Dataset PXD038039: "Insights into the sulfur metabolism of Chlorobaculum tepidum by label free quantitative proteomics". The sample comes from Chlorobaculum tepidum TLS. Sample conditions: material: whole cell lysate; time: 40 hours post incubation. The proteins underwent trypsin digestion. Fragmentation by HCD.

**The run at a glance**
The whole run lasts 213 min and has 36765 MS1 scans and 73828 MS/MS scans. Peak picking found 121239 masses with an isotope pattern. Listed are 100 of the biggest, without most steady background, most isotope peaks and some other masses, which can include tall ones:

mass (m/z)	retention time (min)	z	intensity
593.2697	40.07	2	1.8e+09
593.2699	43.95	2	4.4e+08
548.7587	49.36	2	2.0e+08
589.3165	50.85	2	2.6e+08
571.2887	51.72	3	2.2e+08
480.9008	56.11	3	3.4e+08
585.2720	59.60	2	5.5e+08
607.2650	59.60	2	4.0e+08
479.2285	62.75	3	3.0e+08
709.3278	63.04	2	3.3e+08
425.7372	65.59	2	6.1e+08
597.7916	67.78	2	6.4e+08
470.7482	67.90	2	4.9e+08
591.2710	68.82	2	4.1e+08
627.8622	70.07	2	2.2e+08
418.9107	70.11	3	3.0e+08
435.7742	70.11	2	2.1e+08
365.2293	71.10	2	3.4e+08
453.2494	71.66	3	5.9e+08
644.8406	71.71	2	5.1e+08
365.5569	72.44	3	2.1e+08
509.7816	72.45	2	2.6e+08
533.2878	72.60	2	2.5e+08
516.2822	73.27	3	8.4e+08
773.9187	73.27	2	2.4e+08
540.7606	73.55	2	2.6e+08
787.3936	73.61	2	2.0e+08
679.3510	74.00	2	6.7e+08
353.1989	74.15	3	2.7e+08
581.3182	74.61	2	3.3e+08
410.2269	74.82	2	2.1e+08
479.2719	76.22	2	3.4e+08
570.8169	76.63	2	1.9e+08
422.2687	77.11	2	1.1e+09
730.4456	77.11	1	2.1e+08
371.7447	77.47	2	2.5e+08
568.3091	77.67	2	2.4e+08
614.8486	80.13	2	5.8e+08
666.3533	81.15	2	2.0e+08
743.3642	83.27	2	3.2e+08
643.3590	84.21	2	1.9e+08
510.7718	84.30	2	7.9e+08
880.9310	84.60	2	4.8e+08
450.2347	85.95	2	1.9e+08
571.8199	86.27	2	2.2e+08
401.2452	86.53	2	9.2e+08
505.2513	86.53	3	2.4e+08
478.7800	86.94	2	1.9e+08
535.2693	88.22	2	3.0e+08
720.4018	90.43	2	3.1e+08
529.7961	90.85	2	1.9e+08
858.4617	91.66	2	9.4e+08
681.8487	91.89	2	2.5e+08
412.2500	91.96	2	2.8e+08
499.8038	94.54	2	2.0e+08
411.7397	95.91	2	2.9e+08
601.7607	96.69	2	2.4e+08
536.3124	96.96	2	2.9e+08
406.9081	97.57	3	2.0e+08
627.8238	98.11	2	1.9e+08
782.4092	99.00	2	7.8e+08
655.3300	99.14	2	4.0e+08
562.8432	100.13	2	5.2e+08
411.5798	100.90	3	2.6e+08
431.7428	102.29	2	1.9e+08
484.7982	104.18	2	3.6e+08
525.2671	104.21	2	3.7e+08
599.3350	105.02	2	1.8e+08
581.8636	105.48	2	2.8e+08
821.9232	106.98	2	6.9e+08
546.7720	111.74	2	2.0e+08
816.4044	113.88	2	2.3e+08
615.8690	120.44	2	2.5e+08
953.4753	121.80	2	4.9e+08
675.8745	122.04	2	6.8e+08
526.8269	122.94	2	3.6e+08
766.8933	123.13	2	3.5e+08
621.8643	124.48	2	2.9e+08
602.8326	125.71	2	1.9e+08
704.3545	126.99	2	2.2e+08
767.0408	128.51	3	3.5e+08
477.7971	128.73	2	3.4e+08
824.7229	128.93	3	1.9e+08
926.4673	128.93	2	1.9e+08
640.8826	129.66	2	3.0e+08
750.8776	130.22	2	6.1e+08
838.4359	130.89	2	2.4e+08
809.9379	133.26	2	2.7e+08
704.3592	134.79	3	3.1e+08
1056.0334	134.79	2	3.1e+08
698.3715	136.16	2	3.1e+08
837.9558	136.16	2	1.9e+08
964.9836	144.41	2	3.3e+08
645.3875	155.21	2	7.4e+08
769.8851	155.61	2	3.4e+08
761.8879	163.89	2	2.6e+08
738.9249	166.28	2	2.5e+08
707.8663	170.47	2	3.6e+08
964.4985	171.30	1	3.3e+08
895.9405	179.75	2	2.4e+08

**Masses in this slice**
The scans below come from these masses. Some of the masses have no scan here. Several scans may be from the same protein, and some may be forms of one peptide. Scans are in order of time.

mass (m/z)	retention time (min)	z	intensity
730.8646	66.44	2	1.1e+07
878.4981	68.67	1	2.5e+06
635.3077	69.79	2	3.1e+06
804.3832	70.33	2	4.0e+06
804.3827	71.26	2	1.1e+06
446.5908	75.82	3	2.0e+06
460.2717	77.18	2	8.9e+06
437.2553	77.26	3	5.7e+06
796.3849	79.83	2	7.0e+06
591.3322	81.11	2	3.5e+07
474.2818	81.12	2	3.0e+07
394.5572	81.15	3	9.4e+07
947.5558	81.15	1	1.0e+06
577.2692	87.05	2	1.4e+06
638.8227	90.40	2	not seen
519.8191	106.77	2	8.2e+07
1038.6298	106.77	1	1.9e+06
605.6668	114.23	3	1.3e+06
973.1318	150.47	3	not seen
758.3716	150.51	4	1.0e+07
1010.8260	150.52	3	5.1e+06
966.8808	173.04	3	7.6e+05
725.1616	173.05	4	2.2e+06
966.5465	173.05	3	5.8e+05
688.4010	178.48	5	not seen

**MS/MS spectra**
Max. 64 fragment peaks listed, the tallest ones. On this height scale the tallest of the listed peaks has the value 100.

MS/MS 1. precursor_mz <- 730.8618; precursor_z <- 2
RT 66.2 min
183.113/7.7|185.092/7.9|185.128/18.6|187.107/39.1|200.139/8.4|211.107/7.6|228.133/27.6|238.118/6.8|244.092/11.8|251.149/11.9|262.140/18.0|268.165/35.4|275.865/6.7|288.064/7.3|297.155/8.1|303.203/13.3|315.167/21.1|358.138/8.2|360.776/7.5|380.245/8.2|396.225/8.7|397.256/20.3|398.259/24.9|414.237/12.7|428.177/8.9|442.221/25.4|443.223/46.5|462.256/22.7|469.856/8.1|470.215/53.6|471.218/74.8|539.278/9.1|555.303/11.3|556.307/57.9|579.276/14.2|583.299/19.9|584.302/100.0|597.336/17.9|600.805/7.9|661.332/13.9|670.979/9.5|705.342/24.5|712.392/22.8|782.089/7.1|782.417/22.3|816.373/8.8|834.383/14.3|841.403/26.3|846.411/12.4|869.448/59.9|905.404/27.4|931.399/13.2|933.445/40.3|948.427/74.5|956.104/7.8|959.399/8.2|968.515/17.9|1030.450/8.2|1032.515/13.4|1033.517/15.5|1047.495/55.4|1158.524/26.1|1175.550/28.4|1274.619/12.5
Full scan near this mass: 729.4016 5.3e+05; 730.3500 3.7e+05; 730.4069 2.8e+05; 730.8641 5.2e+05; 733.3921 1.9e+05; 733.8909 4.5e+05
Suggested sequence: VSVQVNENESIDK (confidence 99%)
Labelled peaks:
mz,ion
187.107,b2
262.140,y2
268.165,b3-H2O
297.155,int SVQ-H2O
315.167,int SVQ
358.138,int NEN
396.225,b4-H2O
414.237,b4
462.256,y4
471.218,int QVNE
579.276,y10-H2O++
705.342,y6
816.373,y7-H2O
834.383,y7
931.399,y8-NH3
948.427,y8
1047.495,y9
1158.524,y10-NH3
1175.550,y10
1274.619,y11

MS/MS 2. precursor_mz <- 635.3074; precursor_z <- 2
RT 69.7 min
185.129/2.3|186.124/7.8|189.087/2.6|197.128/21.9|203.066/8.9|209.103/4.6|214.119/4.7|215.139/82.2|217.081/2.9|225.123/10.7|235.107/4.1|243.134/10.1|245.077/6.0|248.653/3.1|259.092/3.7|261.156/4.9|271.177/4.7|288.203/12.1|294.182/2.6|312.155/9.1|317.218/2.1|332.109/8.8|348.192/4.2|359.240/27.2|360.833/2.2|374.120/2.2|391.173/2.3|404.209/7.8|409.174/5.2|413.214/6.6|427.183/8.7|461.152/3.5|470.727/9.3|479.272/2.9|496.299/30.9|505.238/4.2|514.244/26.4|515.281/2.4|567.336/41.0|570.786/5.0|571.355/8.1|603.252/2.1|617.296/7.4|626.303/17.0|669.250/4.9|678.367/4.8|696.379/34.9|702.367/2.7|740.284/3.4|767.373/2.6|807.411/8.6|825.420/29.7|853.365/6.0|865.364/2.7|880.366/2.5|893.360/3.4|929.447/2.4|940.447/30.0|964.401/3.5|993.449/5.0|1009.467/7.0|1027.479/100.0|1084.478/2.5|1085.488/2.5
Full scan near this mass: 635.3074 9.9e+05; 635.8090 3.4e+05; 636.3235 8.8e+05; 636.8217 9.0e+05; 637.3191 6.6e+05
Suggested sequence: ELSDEEAHAIR (confidence 99%)
Labelled peaks:
mz,ion
185.129,int AI
203.066,int SD
209.103,int AH
215.139,a2
217.081,int DE-CO
225.123,b2-H2O
243.134,b2
245.077,int DE
259.092,int EE
271.177,y2-NH3
288.203,y2
312.155,b3-H2O
332.109,int SDE
359.240,y3
374.120,int DEE
404.209,y7-H2O++
413.214,y7++
427.183,b4-H2O
461.152,int SDEE
470.727,y8++
479.272,y4-NH3
496.299,y4
505.238,y9-H2O++
514.244,y9++
567.336,y5
570.786,y10++
626.303,parent-H2O++
678.367,y6-H2O
696.379,y6
807.411,y7-H2O
825.420,y7
893.360,b8-H2O
940.447,y8
964.401,b9-H2O
1009.467,y9-H2O
1027.479,y9

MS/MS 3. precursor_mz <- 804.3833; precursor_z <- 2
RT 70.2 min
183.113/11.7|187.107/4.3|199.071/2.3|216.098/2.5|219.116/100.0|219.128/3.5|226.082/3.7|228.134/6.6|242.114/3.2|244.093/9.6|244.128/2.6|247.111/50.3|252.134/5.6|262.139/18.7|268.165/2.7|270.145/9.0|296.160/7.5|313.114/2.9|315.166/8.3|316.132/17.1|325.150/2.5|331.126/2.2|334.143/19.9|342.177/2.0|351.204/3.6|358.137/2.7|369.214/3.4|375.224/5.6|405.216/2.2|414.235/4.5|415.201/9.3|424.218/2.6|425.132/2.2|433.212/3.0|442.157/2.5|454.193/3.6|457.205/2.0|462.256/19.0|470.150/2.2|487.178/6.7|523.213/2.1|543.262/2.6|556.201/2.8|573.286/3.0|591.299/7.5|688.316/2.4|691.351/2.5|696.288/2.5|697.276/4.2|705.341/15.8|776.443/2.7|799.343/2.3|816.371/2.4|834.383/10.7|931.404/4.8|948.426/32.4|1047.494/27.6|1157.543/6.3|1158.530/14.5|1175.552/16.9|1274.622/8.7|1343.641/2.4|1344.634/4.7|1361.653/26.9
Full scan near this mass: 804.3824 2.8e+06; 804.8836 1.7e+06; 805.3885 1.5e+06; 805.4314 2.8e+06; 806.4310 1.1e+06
Compared with scan 1, the neutral mass is about 147.04 Da heavier. Shared peaks include that scan's y2, y4, y6, y7, y8, y9, y10 and y11. Shifted by that mass: that scan's b2 to 334.143 (b3 here).
Suggested sequence: M(+15.99)VSVQVNENESIDK (confidence 99%)
Labelled peaks:
mz,ion
183.113,b2-CH4SO
187.107,int VS
216.098,int NE-CO
219.116,a2
226.082,int NE-H2O
228.134,int VQ
244.093,int NE
244.128,y2-H2O
247.111,b2
262.139,y2
270.145,b3-CH4SO
313.114,int NES-H2O
315.166,int SVQ
316.132,b3-H2O
331.126,int NES
334.143,b3
342.177,int QVN
358.137,int NEN
369.214,b4-CH4SO
375.224,y3
405.216,a4
414.235,int VSVQ
415.201,b4-H2O
433.212,b4
457.205,int VNEN
462.256,y4
487.178,int NENE
543.262,b5-H2O
573.286,y5-H2O
591.299,y5
688.316,y6-NH3
705.341,y6
816.371,y7-H2O
834.383,y7
931.404,y8-NH3
948.426,y8
1047.494,y9
1157.543,y10-H2O
1158.530,y10-NH3
1175.552,y10
1274.622,y11
1343.641,y12-H2O
1344.634,y12-NH3
1361.653,y12

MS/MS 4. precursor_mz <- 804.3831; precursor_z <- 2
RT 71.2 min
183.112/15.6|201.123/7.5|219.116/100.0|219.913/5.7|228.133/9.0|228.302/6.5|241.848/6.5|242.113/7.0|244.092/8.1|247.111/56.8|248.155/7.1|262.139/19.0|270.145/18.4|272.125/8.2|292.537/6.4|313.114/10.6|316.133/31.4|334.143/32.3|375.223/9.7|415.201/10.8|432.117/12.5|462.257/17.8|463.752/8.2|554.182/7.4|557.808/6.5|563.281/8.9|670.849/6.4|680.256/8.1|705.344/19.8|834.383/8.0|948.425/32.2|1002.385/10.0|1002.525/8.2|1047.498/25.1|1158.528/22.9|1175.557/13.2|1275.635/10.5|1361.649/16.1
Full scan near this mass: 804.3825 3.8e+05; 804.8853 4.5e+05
Same precursor as scan 3. The peaks in common include scan 3's y3, y4, y6, y7, y8, y9, y10 and y12.
Suggested sequence: M(+15.99)VSVQVNENESIDK (confidence 99%)
Labelled peaks:
mz,ion
183.112,b2-CH4SO
201.123,int SI
219.116,a2
228.133,int VQ
244.092,int NE
247.111,b2
262.139,y2
270.145,b3-CH4SO
316.133,b3-H2O
334.143,b3
375.223,y3
415.201,b4-H2O
462.257,y4
705.344,y6
834.383,y7
948.425,y8
1047.498,y9
1158.528,y10-NH3
1175.557,y10
1361.649,y12

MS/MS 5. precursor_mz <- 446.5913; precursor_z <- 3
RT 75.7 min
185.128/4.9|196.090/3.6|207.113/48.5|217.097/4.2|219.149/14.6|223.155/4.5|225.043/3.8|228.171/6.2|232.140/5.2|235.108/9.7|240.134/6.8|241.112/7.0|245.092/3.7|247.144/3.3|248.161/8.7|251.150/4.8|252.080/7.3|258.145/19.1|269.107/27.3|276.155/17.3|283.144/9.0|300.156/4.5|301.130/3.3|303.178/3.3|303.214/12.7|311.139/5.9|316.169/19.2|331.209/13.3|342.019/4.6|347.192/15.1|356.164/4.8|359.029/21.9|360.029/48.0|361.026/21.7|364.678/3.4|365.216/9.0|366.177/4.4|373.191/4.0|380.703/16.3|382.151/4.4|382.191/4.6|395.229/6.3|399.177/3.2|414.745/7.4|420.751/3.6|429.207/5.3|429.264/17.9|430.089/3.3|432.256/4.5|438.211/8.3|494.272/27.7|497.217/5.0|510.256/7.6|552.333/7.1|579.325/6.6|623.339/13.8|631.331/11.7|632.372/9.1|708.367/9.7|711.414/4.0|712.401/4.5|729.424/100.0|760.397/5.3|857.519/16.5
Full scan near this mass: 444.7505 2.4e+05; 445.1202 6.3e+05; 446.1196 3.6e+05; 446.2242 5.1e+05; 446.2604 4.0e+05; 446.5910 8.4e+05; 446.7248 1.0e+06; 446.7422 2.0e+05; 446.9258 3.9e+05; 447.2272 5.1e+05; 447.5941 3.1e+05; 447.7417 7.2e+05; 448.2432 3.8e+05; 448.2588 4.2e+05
Suggested sequence: AYFVKPSIEKR (confidence 99%)
Labelled peaks:
mz,ion
207.113,a2
217.097,b2-H2O
235.108,b2
303.214,y2
365.216,y6++
420.751,y7-NH3++
429.264,y7++
432.256,y3
552.333,y9++
632.372,y5
711.414,y6-H2O
712.401,y6-NH3
729.424,y6
857.519,y7

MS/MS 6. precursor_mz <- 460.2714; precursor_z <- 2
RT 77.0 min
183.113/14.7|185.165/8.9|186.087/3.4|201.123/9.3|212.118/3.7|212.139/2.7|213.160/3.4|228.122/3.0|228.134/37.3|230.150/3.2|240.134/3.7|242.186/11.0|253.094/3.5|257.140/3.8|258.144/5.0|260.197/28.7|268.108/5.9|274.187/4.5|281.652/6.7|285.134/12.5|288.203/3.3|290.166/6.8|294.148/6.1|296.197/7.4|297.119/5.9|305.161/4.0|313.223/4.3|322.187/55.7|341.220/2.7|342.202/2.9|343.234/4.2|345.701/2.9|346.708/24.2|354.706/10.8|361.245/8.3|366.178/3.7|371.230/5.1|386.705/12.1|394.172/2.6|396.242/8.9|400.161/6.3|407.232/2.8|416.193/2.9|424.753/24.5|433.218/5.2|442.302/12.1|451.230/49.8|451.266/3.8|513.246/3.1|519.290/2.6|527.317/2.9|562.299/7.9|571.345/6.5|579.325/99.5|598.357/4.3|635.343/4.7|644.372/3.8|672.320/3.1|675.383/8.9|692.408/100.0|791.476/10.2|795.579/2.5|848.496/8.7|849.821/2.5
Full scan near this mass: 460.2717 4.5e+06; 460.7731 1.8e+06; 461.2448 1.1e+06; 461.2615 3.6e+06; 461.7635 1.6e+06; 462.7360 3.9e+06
Suggested sequence: AGVLKEFR (confidence 99%)
Labelled peaks:
mz,ion
185.165,int VL-CO
213.160,int VL
228.134,b3
230.150,int KE-CO
240.134,int KE-H2O
242.186,int LK
258.144,int KE
281.652,y4-NH3++
290.166,y4++
305.161,y2-NH3
313.223,a4
322.187,y2
341.220,b4
346.708,y5++
371.230,int LKE
396.242,y6++
424.753,y7++
433.218,y3-H2O
451.230,y3
451.266,parent-H2O++
562.299,y4-NH3
579.325,y4
598.357,b6
675.383,y5-NH3
692.408,y5
791.476,y6
848.496,y7

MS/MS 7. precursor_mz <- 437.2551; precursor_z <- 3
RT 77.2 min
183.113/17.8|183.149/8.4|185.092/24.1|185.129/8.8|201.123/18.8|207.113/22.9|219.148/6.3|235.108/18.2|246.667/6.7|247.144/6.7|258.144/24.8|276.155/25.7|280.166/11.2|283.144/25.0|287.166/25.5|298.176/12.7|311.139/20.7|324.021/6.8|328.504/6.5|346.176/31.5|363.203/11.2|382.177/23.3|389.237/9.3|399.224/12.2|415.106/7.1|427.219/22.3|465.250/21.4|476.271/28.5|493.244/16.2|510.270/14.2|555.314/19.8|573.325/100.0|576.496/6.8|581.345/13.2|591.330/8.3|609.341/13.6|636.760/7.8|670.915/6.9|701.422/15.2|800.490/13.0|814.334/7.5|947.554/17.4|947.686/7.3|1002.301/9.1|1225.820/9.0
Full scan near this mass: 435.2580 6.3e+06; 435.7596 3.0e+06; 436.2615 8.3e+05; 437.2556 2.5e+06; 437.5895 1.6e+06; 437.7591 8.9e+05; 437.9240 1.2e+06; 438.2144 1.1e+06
Suggested sequence: KAYFVKPSIEK (confidence 99%)
Labelled peaks:
mz,ion
183.113,b2-NH3
185.092,int PS
201.123,int SI
207.113,int AY-CO
219.148,int FV-CO
235.108,int AY
247.144,int FV
258.144,y2-H2O
276.155,y2
280.166,int PSI-H2O
283.144,int YF-CO
287.166,y5++
298.176,int PSI
311.139,int YF
346.176,b3-NH3
363.203,b3
382.177,int AYF
389.237,y3
427.219,int PSIE
476.271,y4
493.244,b4-NH3
510.270,b4
555.314,y5-H2O
573.325,y5
581.345,a5
591.330,y10++
609.341,b5
701.422,y6
800.490,y7
947.554,y8

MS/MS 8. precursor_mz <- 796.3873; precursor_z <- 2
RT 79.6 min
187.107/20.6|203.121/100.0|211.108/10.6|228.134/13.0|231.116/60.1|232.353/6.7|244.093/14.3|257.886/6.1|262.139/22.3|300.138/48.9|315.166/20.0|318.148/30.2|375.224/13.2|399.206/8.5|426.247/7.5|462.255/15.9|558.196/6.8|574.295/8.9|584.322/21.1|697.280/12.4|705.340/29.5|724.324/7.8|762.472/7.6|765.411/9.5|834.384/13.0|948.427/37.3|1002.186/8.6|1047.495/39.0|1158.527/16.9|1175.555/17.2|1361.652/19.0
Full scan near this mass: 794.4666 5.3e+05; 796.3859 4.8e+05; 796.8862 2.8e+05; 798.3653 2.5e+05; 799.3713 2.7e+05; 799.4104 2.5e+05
Against scan 4, this peptide measures about 15.99 Da lighter. Shared peaks include scan 4's y3, y4, y6, y7, y8, y9, y10 and y12. Moved by the same mass: that scan's b2 to 231.116, b3 to 318.148.
Suggested sequence: MVSVQVNENESIDK (confidence 99%)
Labelled peaks:
mz,ion
187.107,int VS
203.121,a2
228.134,int VQ
231.116,b2
244.093,int NE
262.139,y2
300.138,b3-H2O
315.166,int SVQ
318.148,b3
375.224,y3
399.206,b4-H2O
462.255,y4
705.340,y6
834.384,y7
948.427,y8
1047.495,y9
1158.527,y10-NH3
1175.555,y10
1361.652,y12

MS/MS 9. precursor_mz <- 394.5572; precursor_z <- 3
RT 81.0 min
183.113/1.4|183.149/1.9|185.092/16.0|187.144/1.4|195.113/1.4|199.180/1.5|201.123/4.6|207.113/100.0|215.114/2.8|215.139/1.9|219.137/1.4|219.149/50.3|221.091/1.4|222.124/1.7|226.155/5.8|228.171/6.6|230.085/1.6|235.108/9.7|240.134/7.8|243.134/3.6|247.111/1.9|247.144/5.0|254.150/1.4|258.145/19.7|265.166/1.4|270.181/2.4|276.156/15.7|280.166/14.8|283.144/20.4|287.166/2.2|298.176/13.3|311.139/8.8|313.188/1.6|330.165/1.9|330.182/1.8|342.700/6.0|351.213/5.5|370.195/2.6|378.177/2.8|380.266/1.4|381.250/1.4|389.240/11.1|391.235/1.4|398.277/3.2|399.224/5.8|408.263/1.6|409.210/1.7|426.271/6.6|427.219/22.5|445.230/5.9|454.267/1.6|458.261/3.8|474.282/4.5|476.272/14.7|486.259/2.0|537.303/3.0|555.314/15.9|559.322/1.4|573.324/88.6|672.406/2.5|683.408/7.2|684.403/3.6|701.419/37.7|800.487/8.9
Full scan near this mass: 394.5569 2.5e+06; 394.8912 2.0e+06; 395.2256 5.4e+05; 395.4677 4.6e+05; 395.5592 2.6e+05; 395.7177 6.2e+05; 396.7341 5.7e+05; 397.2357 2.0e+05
Against scan 7, this peptide measures about 128.09 Da lighter. Shared peaks include scan 7's y2, y3, y4, y5, y5++, y6 and y7. Shifted by that mass: that scan's b3 to 235.108 (b2 here).
Suggested sequence: AYFVKPSIEK (confidence 99%)
Labelled peaks:
mz,ion
183.113,int SI-H2O
185.092,int PS
201.123,int SI
207.113,a2
215.139,int IE-CO
219.149,int FV-CO
226.155,int KP
228.171,int VK
235.108,b2
243.134,int IE
247.144,int FV
258.145,y2-H2O
276.156,y2
280.166,int PSI-H2O
283.144,int YF-CO
287.166,y5++
298.176,int PSI
311.139,int YF
313.188,int KPS
330.165,int SIE
342.700,y6-NH3++
351.213,y6++
389.240,y3
426.271,int KPSI
427.219,int PSIE
458.261,y4-H2O
474.282,y8++
476.272,y4
555.314,y5-H2O
573.324,y5
683.408,y6-H2O
701.419,y6
800.487,y7

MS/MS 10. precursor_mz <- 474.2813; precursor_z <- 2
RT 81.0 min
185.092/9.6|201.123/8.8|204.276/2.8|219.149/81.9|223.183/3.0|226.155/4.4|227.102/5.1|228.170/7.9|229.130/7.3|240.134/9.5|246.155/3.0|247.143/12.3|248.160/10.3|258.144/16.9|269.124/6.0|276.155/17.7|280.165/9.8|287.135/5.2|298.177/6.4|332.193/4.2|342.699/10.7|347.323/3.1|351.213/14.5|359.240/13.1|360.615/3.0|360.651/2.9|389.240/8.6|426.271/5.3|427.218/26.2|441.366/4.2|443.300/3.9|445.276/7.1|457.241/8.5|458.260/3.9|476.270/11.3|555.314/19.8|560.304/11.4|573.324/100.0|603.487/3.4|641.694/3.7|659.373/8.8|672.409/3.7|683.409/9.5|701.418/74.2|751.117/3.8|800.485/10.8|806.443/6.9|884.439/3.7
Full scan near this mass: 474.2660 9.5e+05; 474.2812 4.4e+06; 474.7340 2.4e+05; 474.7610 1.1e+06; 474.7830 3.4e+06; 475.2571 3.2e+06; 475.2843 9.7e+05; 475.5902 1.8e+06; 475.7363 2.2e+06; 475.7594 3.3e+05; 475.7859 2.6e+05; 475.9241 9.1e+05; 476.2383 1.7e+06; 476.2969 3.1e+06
Against scan 9, the neutral mass is about 234.10 Da lighter. The two peak together, so the shorter may have broken off the longer in the ion source. Recurring here: that scan's y2, y3, y4, y5, y6, y6++ and y7.
Suggested sequence: FVKPSIEK (confidence 99%)
Labelled peaks:
mz,ion
185.092,int PS
201.123,int SI
219.149,a2
226.155,int KP
228.170,int VK
247.143,b2
258.144,y2-H2O
276.155,y2
280.165,b5++
298.177,int PSI
342.699,y6-NH3++
351.213,y6++
389.240,y3
426.271,int KPSI
427.218,int PSIE
458.260,y4-H2O
476.270,y4
555.314,y5-H2O
573.324,y5
672.409,b6
683.409,y6-H2O
701.418,y6
800.485,y7

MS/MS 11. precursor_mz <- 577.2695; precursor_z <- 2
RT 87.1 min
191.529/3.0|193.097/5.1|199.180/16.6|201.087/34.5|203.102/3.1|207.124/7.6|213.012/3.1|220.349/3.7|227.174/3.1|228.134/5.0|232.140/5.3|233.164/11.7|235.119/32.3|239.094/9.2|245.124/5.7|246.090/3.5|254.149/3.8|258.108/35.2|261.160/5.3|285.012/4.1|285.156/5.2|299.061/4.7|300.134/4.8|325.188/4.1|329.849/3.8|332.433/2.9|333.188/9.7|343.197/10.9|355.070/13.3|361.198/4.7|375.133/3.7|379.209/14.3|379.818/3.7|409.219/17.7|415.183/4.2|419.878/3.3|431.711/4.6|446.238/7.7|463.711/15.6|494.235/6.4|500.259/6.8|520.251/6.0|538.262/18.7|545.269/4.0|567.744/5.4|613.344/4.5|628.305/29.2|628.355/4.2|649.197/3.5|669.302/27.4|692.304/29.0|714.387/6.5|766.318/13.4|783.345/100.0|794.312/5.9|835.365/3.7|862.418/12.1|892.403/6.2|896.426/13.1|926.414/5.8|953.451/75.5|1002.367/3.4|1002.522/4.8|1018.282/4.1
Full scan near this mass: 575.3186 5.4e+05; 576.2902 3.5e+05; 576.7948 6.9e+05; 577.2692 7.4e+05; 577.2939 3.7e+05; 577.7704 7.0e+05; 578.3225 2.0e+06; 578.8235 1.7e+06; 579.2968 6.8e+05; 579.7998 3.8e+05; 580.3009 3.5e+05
Suggested sequence: AEGINMEFSR (confidence 99%)
Labelled peaks:
mz,ion
201.087,b2
228.134,int IN
245.124,y2-NH3
246.090,int NM
258.108,b3
285.156,int GIN
375.133,int NME
409.219,y3
520.251,y4-H2O
538.262,y4
669.302,y5
766.318,y6-NH3
783.345,y6
896.426,y7
953.451,y8

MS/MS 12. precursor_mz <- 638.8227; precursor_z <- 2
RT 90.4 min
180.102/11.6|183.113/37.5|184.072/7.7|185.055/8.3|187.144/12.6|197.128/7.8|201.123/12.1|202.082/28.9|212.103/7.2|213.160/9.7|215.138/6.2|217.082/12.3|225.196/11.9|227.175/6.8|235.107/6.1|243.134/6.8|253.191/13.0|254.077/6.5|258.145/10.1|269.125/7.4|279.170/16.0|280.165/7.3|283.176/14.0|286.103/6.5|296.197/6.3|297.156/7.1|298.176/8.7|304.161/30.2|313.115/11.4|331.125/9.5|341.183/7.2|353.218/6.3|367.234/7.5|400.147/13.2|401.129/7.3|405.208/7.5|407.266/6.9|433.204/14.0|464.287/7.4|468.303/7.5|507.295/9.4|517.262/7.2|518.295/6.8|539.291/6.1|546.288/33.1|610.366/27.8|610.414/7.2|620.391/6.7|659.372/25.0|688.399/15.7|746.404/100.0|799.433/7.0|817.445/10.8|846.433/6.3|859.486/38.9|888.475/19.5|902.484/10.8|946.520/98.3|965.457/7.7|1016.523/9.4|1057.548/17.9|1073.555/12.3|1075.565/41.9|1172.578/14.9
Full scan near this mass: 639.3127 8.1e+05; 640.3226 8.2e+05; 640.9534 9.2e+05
Suggested sequence: NSESLSIIEER (confidence 99%)
Labelled peaks:
mz,ion
183.113,int SL-H2O
184.072,b2-H2O
185.055,b2-NH3
201.123,int SL
202.082,b2
215.138,int IE-CO
217.082,int SE
227.175,int II
243.134,int IE
304.161,y2
313.115,b3-H2O
331.125,b3
400.147,b4-H2O
401.129,b4-NH3
433.204,y3
546.288,y4
659.372,y5
746.404,y6
859.486,y7
946.520,y8
1057.548,y9-H2O
1075.565,y9

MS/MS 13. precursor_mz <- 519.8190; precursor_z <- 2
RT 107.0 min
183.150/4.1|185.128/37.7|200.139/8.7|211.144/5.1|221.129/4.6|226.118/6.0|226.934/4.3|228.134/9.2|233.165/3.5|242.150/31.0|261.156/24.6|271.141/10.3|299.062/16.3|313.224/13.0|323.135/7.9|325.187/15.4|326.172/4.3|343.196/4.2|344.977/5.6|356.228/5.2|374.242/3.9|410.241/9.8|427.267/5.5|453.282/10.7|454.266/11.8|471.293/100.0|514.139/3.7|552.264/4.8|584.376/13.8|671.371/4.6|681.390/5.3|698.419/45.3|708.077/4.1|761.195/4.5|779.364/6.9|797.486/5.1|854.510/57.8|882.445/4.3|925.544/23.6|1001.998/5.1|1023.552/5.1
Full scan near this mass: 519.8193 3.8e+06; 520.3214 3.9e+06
Suggested sequence: LAGVNLPLNK (confidence 99%)
Labelled peaks:
mz,ion
183.150,int LP-CO
185.128,b2
200.139,int NL-CO
211.144,int LP
228.134,int NL
242.150,b3
261.156,y2
271.141,int GVN
325.187,int NLP
356.228,y3-H2O
374.242,y3
453.282,y4-H2O
454.266,y4-NH3
471.293,y4
584.376,y5
681.390,y6-NH3
698.419,y6
797.486,y7
854.510,y8
925.544,y9

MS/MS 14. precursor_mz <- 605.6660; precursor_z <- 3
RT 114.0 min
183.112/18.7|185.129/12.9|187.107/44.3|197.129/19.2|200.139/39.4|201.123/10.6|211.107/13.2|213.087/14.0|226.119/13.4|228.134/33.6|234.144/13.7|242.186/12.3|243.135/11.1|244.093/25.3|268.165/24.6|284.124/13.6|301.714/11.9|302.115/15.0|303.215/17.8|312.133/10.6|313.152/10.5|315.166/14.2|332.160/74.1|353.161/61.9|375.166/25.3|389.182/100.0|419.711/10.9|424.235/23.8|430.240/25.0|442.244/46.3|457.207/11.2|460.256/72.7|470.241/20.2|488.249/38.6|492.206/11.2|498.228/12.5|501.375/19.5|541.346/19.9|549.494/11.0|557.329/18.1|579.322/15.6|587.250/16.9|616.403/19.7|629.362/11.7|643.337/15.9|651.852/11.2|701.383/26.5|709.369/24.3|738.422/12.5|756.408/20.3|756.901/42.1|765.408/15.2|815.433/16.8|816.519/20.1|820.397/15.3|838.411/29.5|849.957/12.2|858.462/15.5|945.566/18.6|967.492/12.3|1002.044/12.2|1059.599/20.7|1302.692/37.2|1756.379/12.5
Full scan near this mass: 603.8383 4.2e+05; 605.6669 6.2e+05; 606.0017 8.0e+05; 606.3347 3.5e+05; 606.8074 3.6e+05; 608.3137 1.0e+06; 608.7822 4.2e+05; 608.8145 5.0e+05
Relative to scan 1, this peptide measures about 354.27 Da heavier. The peaks in common include scan 1's b2. Shifted by that mass: that scan's y2 to 616.403 (y5 here), y4 to 816.519 (y7 here), y6 to 1059.599 (y9 here), y8 to 1302.692 (y11 here).
Suggested sequence: VSVQVNENESIDKLLK (confidence 99%)
Labelled peaks:
mz,ion
187.107,b2
242.186,y2-H2O
268.165,b3-H2O
315.166,int SVQ
457.207,int VNEN
501.375,y4
616.403,y5
643.337,y11-NH3++
651.852,y11++
701.383,y12++
756.408,y13-H2O++
756.901,y13-NH3++
765.408,y13++
816.519,y7
849.957,y15-NH3++
858.462,y15++
945.566,y8
1059.599,y9
1302.692,y11

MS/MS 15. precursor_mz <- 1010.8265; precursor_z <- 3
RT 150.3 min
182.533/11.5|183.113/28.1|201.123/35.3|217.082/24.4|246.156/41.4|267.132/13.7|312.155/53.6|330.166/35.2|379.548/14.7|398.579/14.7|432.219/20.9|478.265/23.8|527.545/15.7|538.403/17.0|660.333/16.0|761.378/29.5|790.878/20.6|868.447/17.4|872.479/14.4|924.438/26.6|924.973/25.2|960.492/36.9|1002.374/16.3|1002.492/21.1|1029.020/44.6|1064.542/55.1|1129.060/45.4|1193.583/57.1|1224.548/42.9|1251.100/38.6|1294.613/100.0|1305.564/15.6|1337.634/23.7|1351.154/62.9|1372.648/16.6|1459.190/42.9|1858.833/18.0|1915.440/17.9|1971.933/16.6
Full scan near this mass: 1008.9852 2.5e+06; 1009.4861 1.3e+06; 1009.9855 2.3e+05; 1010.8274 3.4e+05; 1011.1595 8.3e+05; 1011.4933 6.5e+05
Suggested sequence: ISELSDEEAHAIREIIGNEYTVEGEAR (confidence 99%)
Labelled peaks:
mz,ion
183.113,b2-H2O
201.123,b2
217.082,int SE
246.156,y2
312.155,b3-H2O
330.166,b3
432.219,y4
660.333,y6
761.378,y7
790.878,b14++
924.438,y8
924.973,y16++
960.492,y17++
1029.020,y18++
1064.542,y19++
1129.060,y20++
1193.583,y21++
1224.548,y11
1251.100,y22++
1294.613,y23++
1337.634,y12
1351.154,y24++
1459.190,y26++

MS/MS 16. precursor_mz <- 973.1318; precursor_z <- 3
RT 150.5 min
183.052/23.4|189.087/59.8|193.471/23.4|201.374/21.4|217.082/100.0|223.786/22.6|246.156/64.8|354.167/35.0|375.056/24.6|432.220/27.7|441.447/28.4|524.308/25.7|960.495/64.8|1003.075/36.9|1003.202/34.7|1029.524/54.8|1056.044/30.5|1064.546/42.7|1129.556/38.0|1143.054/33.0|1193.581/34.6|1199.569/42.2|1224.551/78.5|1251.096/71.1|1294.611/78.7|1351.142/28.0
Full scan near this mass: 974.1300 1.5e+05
Compared with scan 15, the neutral mass is about 113.08 Da lighter. Recurring here: that scan's y4, y11, y17++, y19++, y21++, y22++, y23++ and y24++. Moved by the same mass: that scan's b3 to 217.082 (b2 here).
Suggested sequence: SELSDEEAHAIREIIGNEYTVEGEAR (confidence 90%)
Labelled peaks:
mz,ion
189.087,a2
217.082,b2
246.156,y2
432.220,y4
960.495,y17++
1064.546,y19++
1193.581,y21++
1224.551,y11
1251.096,y22++
1294.611,y23++
1351.142,y24++

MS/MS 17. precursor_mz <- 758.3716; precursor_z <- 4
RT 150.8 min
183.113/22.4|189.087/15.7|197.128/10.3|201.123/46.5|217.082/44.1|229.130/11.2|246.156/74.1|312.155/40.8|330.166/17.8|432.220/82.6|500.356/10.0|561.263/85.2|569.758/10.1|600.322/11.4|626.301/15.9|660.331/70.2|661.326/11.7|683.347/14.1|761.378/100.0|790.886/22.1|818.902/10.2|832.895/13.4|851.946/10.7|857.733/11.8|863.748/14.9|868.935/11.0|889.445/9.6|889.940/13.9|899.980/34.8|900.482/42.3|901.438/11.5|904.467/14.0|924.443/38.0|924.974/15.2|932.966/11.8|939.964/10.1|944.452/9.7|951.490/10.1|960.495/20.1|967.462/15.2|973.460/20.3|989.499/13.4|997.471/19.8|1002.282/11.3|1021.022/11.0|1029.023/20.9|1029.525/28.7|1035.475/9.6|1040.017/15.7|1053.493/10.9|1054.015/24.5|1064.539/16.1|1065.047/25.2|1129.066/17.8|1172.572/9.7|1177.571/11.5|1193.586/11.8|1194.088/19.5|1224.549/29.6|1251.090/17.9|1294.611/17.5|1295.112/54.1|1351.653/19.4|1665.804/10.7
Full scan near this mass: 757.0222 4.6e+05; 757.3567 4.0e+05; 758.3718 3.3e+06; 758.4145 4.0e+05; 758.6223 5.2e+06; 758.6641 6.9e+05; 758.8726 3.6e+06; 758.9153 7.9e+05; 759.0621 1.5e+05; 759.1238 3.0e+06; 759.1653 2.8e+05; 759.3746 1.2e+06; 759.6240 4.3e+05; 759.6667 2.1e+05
Same neutral mass as scan 15, at another charge. The peaks in common include that scan's y16++, y17++, y18++, y19++, y20++, y21++, y22++ and y23++.
Suggested sequence: ISELSDEEAHAIREIIGNEYTVEGEAR (confidence 99%)
Labelled peaks:
mz,ion
183.113,b2-H2O
189.087,int SE-CO
201.123,b2
217.082,int SE
229.130,y2-NH3
246.156,y2
312.155,b3-H2O
330.166,b3
432.220,y4
561.263,y5
660.331,y6
761.378,y7
790.886,b14++
924.443,y8
924.974,y16++
951.490,y17-H2O++
960.495,y17++
989.499,b18++
1029.023,y18++
1029.525,y18++ isotope
1035.475,y9-H2O
1053.493,y9
1054.015,b19++
1064.539,y19++
1065.047,y19++ isotope
1129.066,y20++
1177.571,b21-NH3++
1193.586,y21++
1194.088,y21++ isotope
1224.549,y11
1251.090,y22++
1294.611,y23++

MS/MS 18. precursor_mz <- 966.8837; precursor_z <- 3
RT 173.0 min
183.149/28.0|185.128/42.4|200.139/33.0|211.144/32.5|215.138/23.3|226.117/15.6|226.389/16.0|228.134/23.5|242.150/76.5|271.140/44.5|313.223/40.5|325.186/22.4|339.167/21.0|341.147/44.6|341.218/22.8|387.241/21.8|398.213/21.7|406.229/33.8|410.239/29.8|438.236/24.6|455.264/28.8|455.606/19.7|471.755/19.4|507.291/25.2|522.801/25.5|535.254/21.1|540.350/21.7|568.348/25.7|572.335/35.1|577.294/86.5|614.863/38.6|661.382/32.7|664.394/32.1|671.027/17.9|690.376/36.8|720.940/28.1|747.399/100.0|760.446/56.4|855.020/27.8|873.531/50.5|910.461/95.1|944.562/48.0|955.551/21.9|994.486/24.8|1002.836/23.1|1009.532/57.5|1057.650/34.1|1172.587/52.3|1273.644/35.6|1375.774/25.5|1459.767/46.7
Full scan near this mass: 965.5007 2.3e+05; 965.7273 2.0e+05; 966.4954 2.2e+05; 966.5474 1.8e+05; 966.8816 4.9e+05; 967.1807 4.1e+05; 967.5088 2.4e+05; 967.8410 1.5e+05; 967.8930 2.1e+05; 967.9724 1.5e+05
Suggested sequence: LAGVNLPLNKHAVIALTYVYGIGNTSAK picked at isotope +1 (confidence 99%)
Labelled peaks:
mz,ion
183.149,int LP-CO
185.128,b2
200.139,y2-H2O
211.144,int LP
215.138,int LT
228.134,int NL
242.150,b3
271.140,int GVN
313.223,a4
325.186,int NLP
341.218,b4
406.229,y4
438.236,b5-NH3
455.264,b5
540.350,a6
568.348,b6
577.294,y6
614.863,b12++
661.382,int PLNKHA
664.394,b13++
690.376,y7
720.940,b14++
747.399,y8
855.020,b17-NH3++
910.461,y9
1009.532,y10
1172.587,y11
1273.644,y12

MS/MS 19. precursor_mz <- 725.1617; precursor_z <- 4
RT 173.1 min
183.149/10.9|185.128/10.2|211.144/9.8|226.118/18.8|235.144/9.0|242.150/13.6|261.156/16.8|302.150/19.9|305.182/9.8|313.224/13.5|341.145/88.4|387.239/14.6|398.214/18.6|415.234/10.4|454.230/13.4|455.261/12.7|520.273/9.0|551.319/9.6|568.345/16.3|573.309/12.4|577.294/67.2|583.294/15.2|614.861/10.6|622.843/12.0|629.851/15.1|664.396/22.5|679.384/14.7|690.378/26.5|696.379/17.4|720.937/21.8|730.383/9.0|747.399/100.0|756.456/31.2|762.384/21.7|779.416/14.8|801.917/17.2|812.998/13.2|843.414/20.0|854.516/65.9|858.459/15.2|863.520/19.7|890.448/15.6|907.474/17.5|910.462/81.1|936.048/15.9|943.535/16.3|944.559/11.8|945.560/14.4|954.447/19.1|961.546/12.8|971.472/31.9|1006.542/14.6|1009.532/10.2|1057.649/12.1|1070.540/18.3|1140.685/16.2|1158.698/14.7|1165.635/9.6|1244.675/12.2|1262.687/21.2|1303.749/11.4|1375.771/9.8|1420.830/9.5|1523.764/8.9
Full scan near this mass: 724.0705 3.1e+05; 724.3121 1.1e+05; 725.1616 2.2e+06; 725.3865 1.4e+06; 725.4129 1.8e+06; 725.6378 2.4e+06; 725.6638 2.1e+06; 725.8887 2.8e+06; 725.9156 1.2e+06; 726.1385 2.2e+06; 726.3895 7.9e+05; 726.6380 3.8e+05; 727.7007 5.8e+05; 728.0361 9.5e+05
Suggested sequence: LAGVNLPLNKHAVIALTYVYGIGNTSAK (confidence 99%)
Labelled peaks:
mz,ion
185.128,b2
242.150,b3
305.182,y3
455.261,b5
520.273,y5
551.319,b6-NH3
568.345,b6
577.294,y6
614.861,b12++
664.396,b13++
690.378,y7
720.937,b14++
747.399,y8
756.456,b15++
812.998,b16++
854.516,b17-H2O++
863.520,b17++
910.462,y9
936.048,b18-H2O++
1009.532,y10
Likely interfering peptide: IPGFPIVLHGASSVPQDLVQM(+15.99)INAHGGK/4 at m/z 725.39, with b2 211.144, y3 261.156, y4 398.214, b4 415.234, y6 583.294, y7 696.379, y8 843.414, y9 971.472, y10 1070.540, b14 1375.771, y14 1523.764

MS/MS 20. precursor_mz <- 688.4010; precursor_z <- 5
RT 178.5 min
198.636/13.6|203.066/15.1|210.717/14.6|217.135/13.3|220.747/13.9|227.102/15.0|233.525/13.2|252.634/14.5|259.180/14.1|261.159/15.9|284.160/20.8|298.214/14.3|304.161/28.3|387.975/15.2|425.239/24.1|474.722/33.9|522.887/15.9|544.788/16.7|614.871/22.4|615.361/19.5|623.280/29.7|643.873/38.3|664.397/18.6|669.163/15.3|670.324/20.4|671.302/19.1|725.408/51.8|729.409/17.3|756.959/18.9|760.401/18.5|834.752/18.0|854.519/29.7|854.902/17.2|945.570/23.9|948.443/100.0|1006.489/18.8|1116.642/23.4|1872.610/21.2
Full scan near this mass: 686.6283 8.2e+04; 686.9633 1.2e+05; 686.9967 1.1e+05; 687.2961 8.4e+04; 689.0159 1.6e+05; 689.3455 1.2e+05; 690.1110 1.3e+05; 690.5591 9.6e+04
Suggested sequence: LAGVNLPLNKHAVIALTYVYGIGNTSAKNILAK picked at isotope +1 (confidence 60%); alternatively none of these (confidence 40%)
Labelled peaks:
mz,ion
298.214,int IAL
614.871,b12++
615.361,y12++
643.873,y13++
664.397,b13++
725.408,y14++
854.519,b17-H2O++
945.570,y9
1116.642,y11

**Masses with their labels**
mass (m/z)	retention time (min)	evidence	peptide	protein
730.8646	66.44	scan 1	VSVQVNENESIDK	rpsU
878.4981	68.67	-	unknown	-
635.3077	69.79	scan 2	ELSDEEAHAIR	rpsM
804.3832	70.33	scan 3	M(+15.99)VSVQVNENESIDK	rpsU
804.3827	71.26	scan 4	M(+15.99)VSVQVNENESIDK	rpsU
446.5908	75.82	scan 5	AYFVKPSIEKR	rpsU
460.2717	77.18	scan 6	AGVLKEFR	rpsU
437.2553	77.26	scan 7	KAYFVKPSIEK	rpsU
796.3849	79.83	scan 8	MVSVQVNENESIDK	rpsU
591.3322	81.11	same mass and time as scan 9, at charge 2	AYFVKPSIEK	rpsU
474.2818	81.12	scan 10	FVKPSIEK	rpsU
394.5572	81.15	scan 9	AYFVKPSIEK	rpsU
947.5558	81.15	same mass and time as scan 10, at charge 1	FVKPSIEK	rpsU
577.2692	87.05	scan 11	AEGINMEFSR	Methyltransferase, putative (Q8KDK7)
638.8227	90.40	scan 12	NSESLSIIEER	Methyltransferase, putative (Q8KDK7)
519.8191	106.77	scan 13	LAGVNLPLNK	rpsM
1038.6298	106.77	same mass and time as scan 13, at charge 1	LAGVNLPLNK	rpsM
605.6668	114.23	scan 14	VSVQVNENESIDKLLK	rpsU
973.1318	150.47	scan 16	SELSDEEAHAIREIIGNEYTVEGEAR	rpsM
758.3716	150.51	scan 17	ISELSDEEAHAIREIIGNEYTVEGEAR	rpsM
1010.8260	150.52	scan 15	ISELSDEEAHAIREIIGNEYTVEGEAR	rpsM
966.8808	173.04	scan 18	LAGVNLPLNKHAVIALTYVYGIGNTSAK picked at isotope +1	rpsM
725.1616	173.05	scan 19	LAGVNLPLNKHAVIALTYVYGIGNTSAK	rpsM
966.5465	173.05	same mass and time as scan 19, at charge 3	LAGVNLPLNKHAVIALTYVYGIGNTSAK	rpsM
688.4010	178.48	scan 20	LAGVNLPLNKHAVIALTYVYGIGNTSAKNILAK picked at isotope +1 (uncertain)	rpsM, if the peptide is right

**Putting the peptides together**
- Scans 1, 3, 4, 5, 6, 7, 8, 9, 10 and 14: 8 peptides of Small ribosomal subunit protein bS21 (rpsU, Q8KB70). These scans cover residues 1-17, 26-33 and 35-46 of its 65 residues.
- Scans 2, 13, 15, 16, 17, 18 and 19: 5 peptides of Small ribosomal subunit protein uS13 (rpsM, Q8KAJ5). These scans cover residues 3-30 and 44-70 of its 125 residues. Scan 20 may belong here too.
- Scans 11 and 12: 2 peptides of Methyltransferase, putative (CT1040, Q8KDK7). These scans cover residues 101-110 and 179-189 of its 266 residues.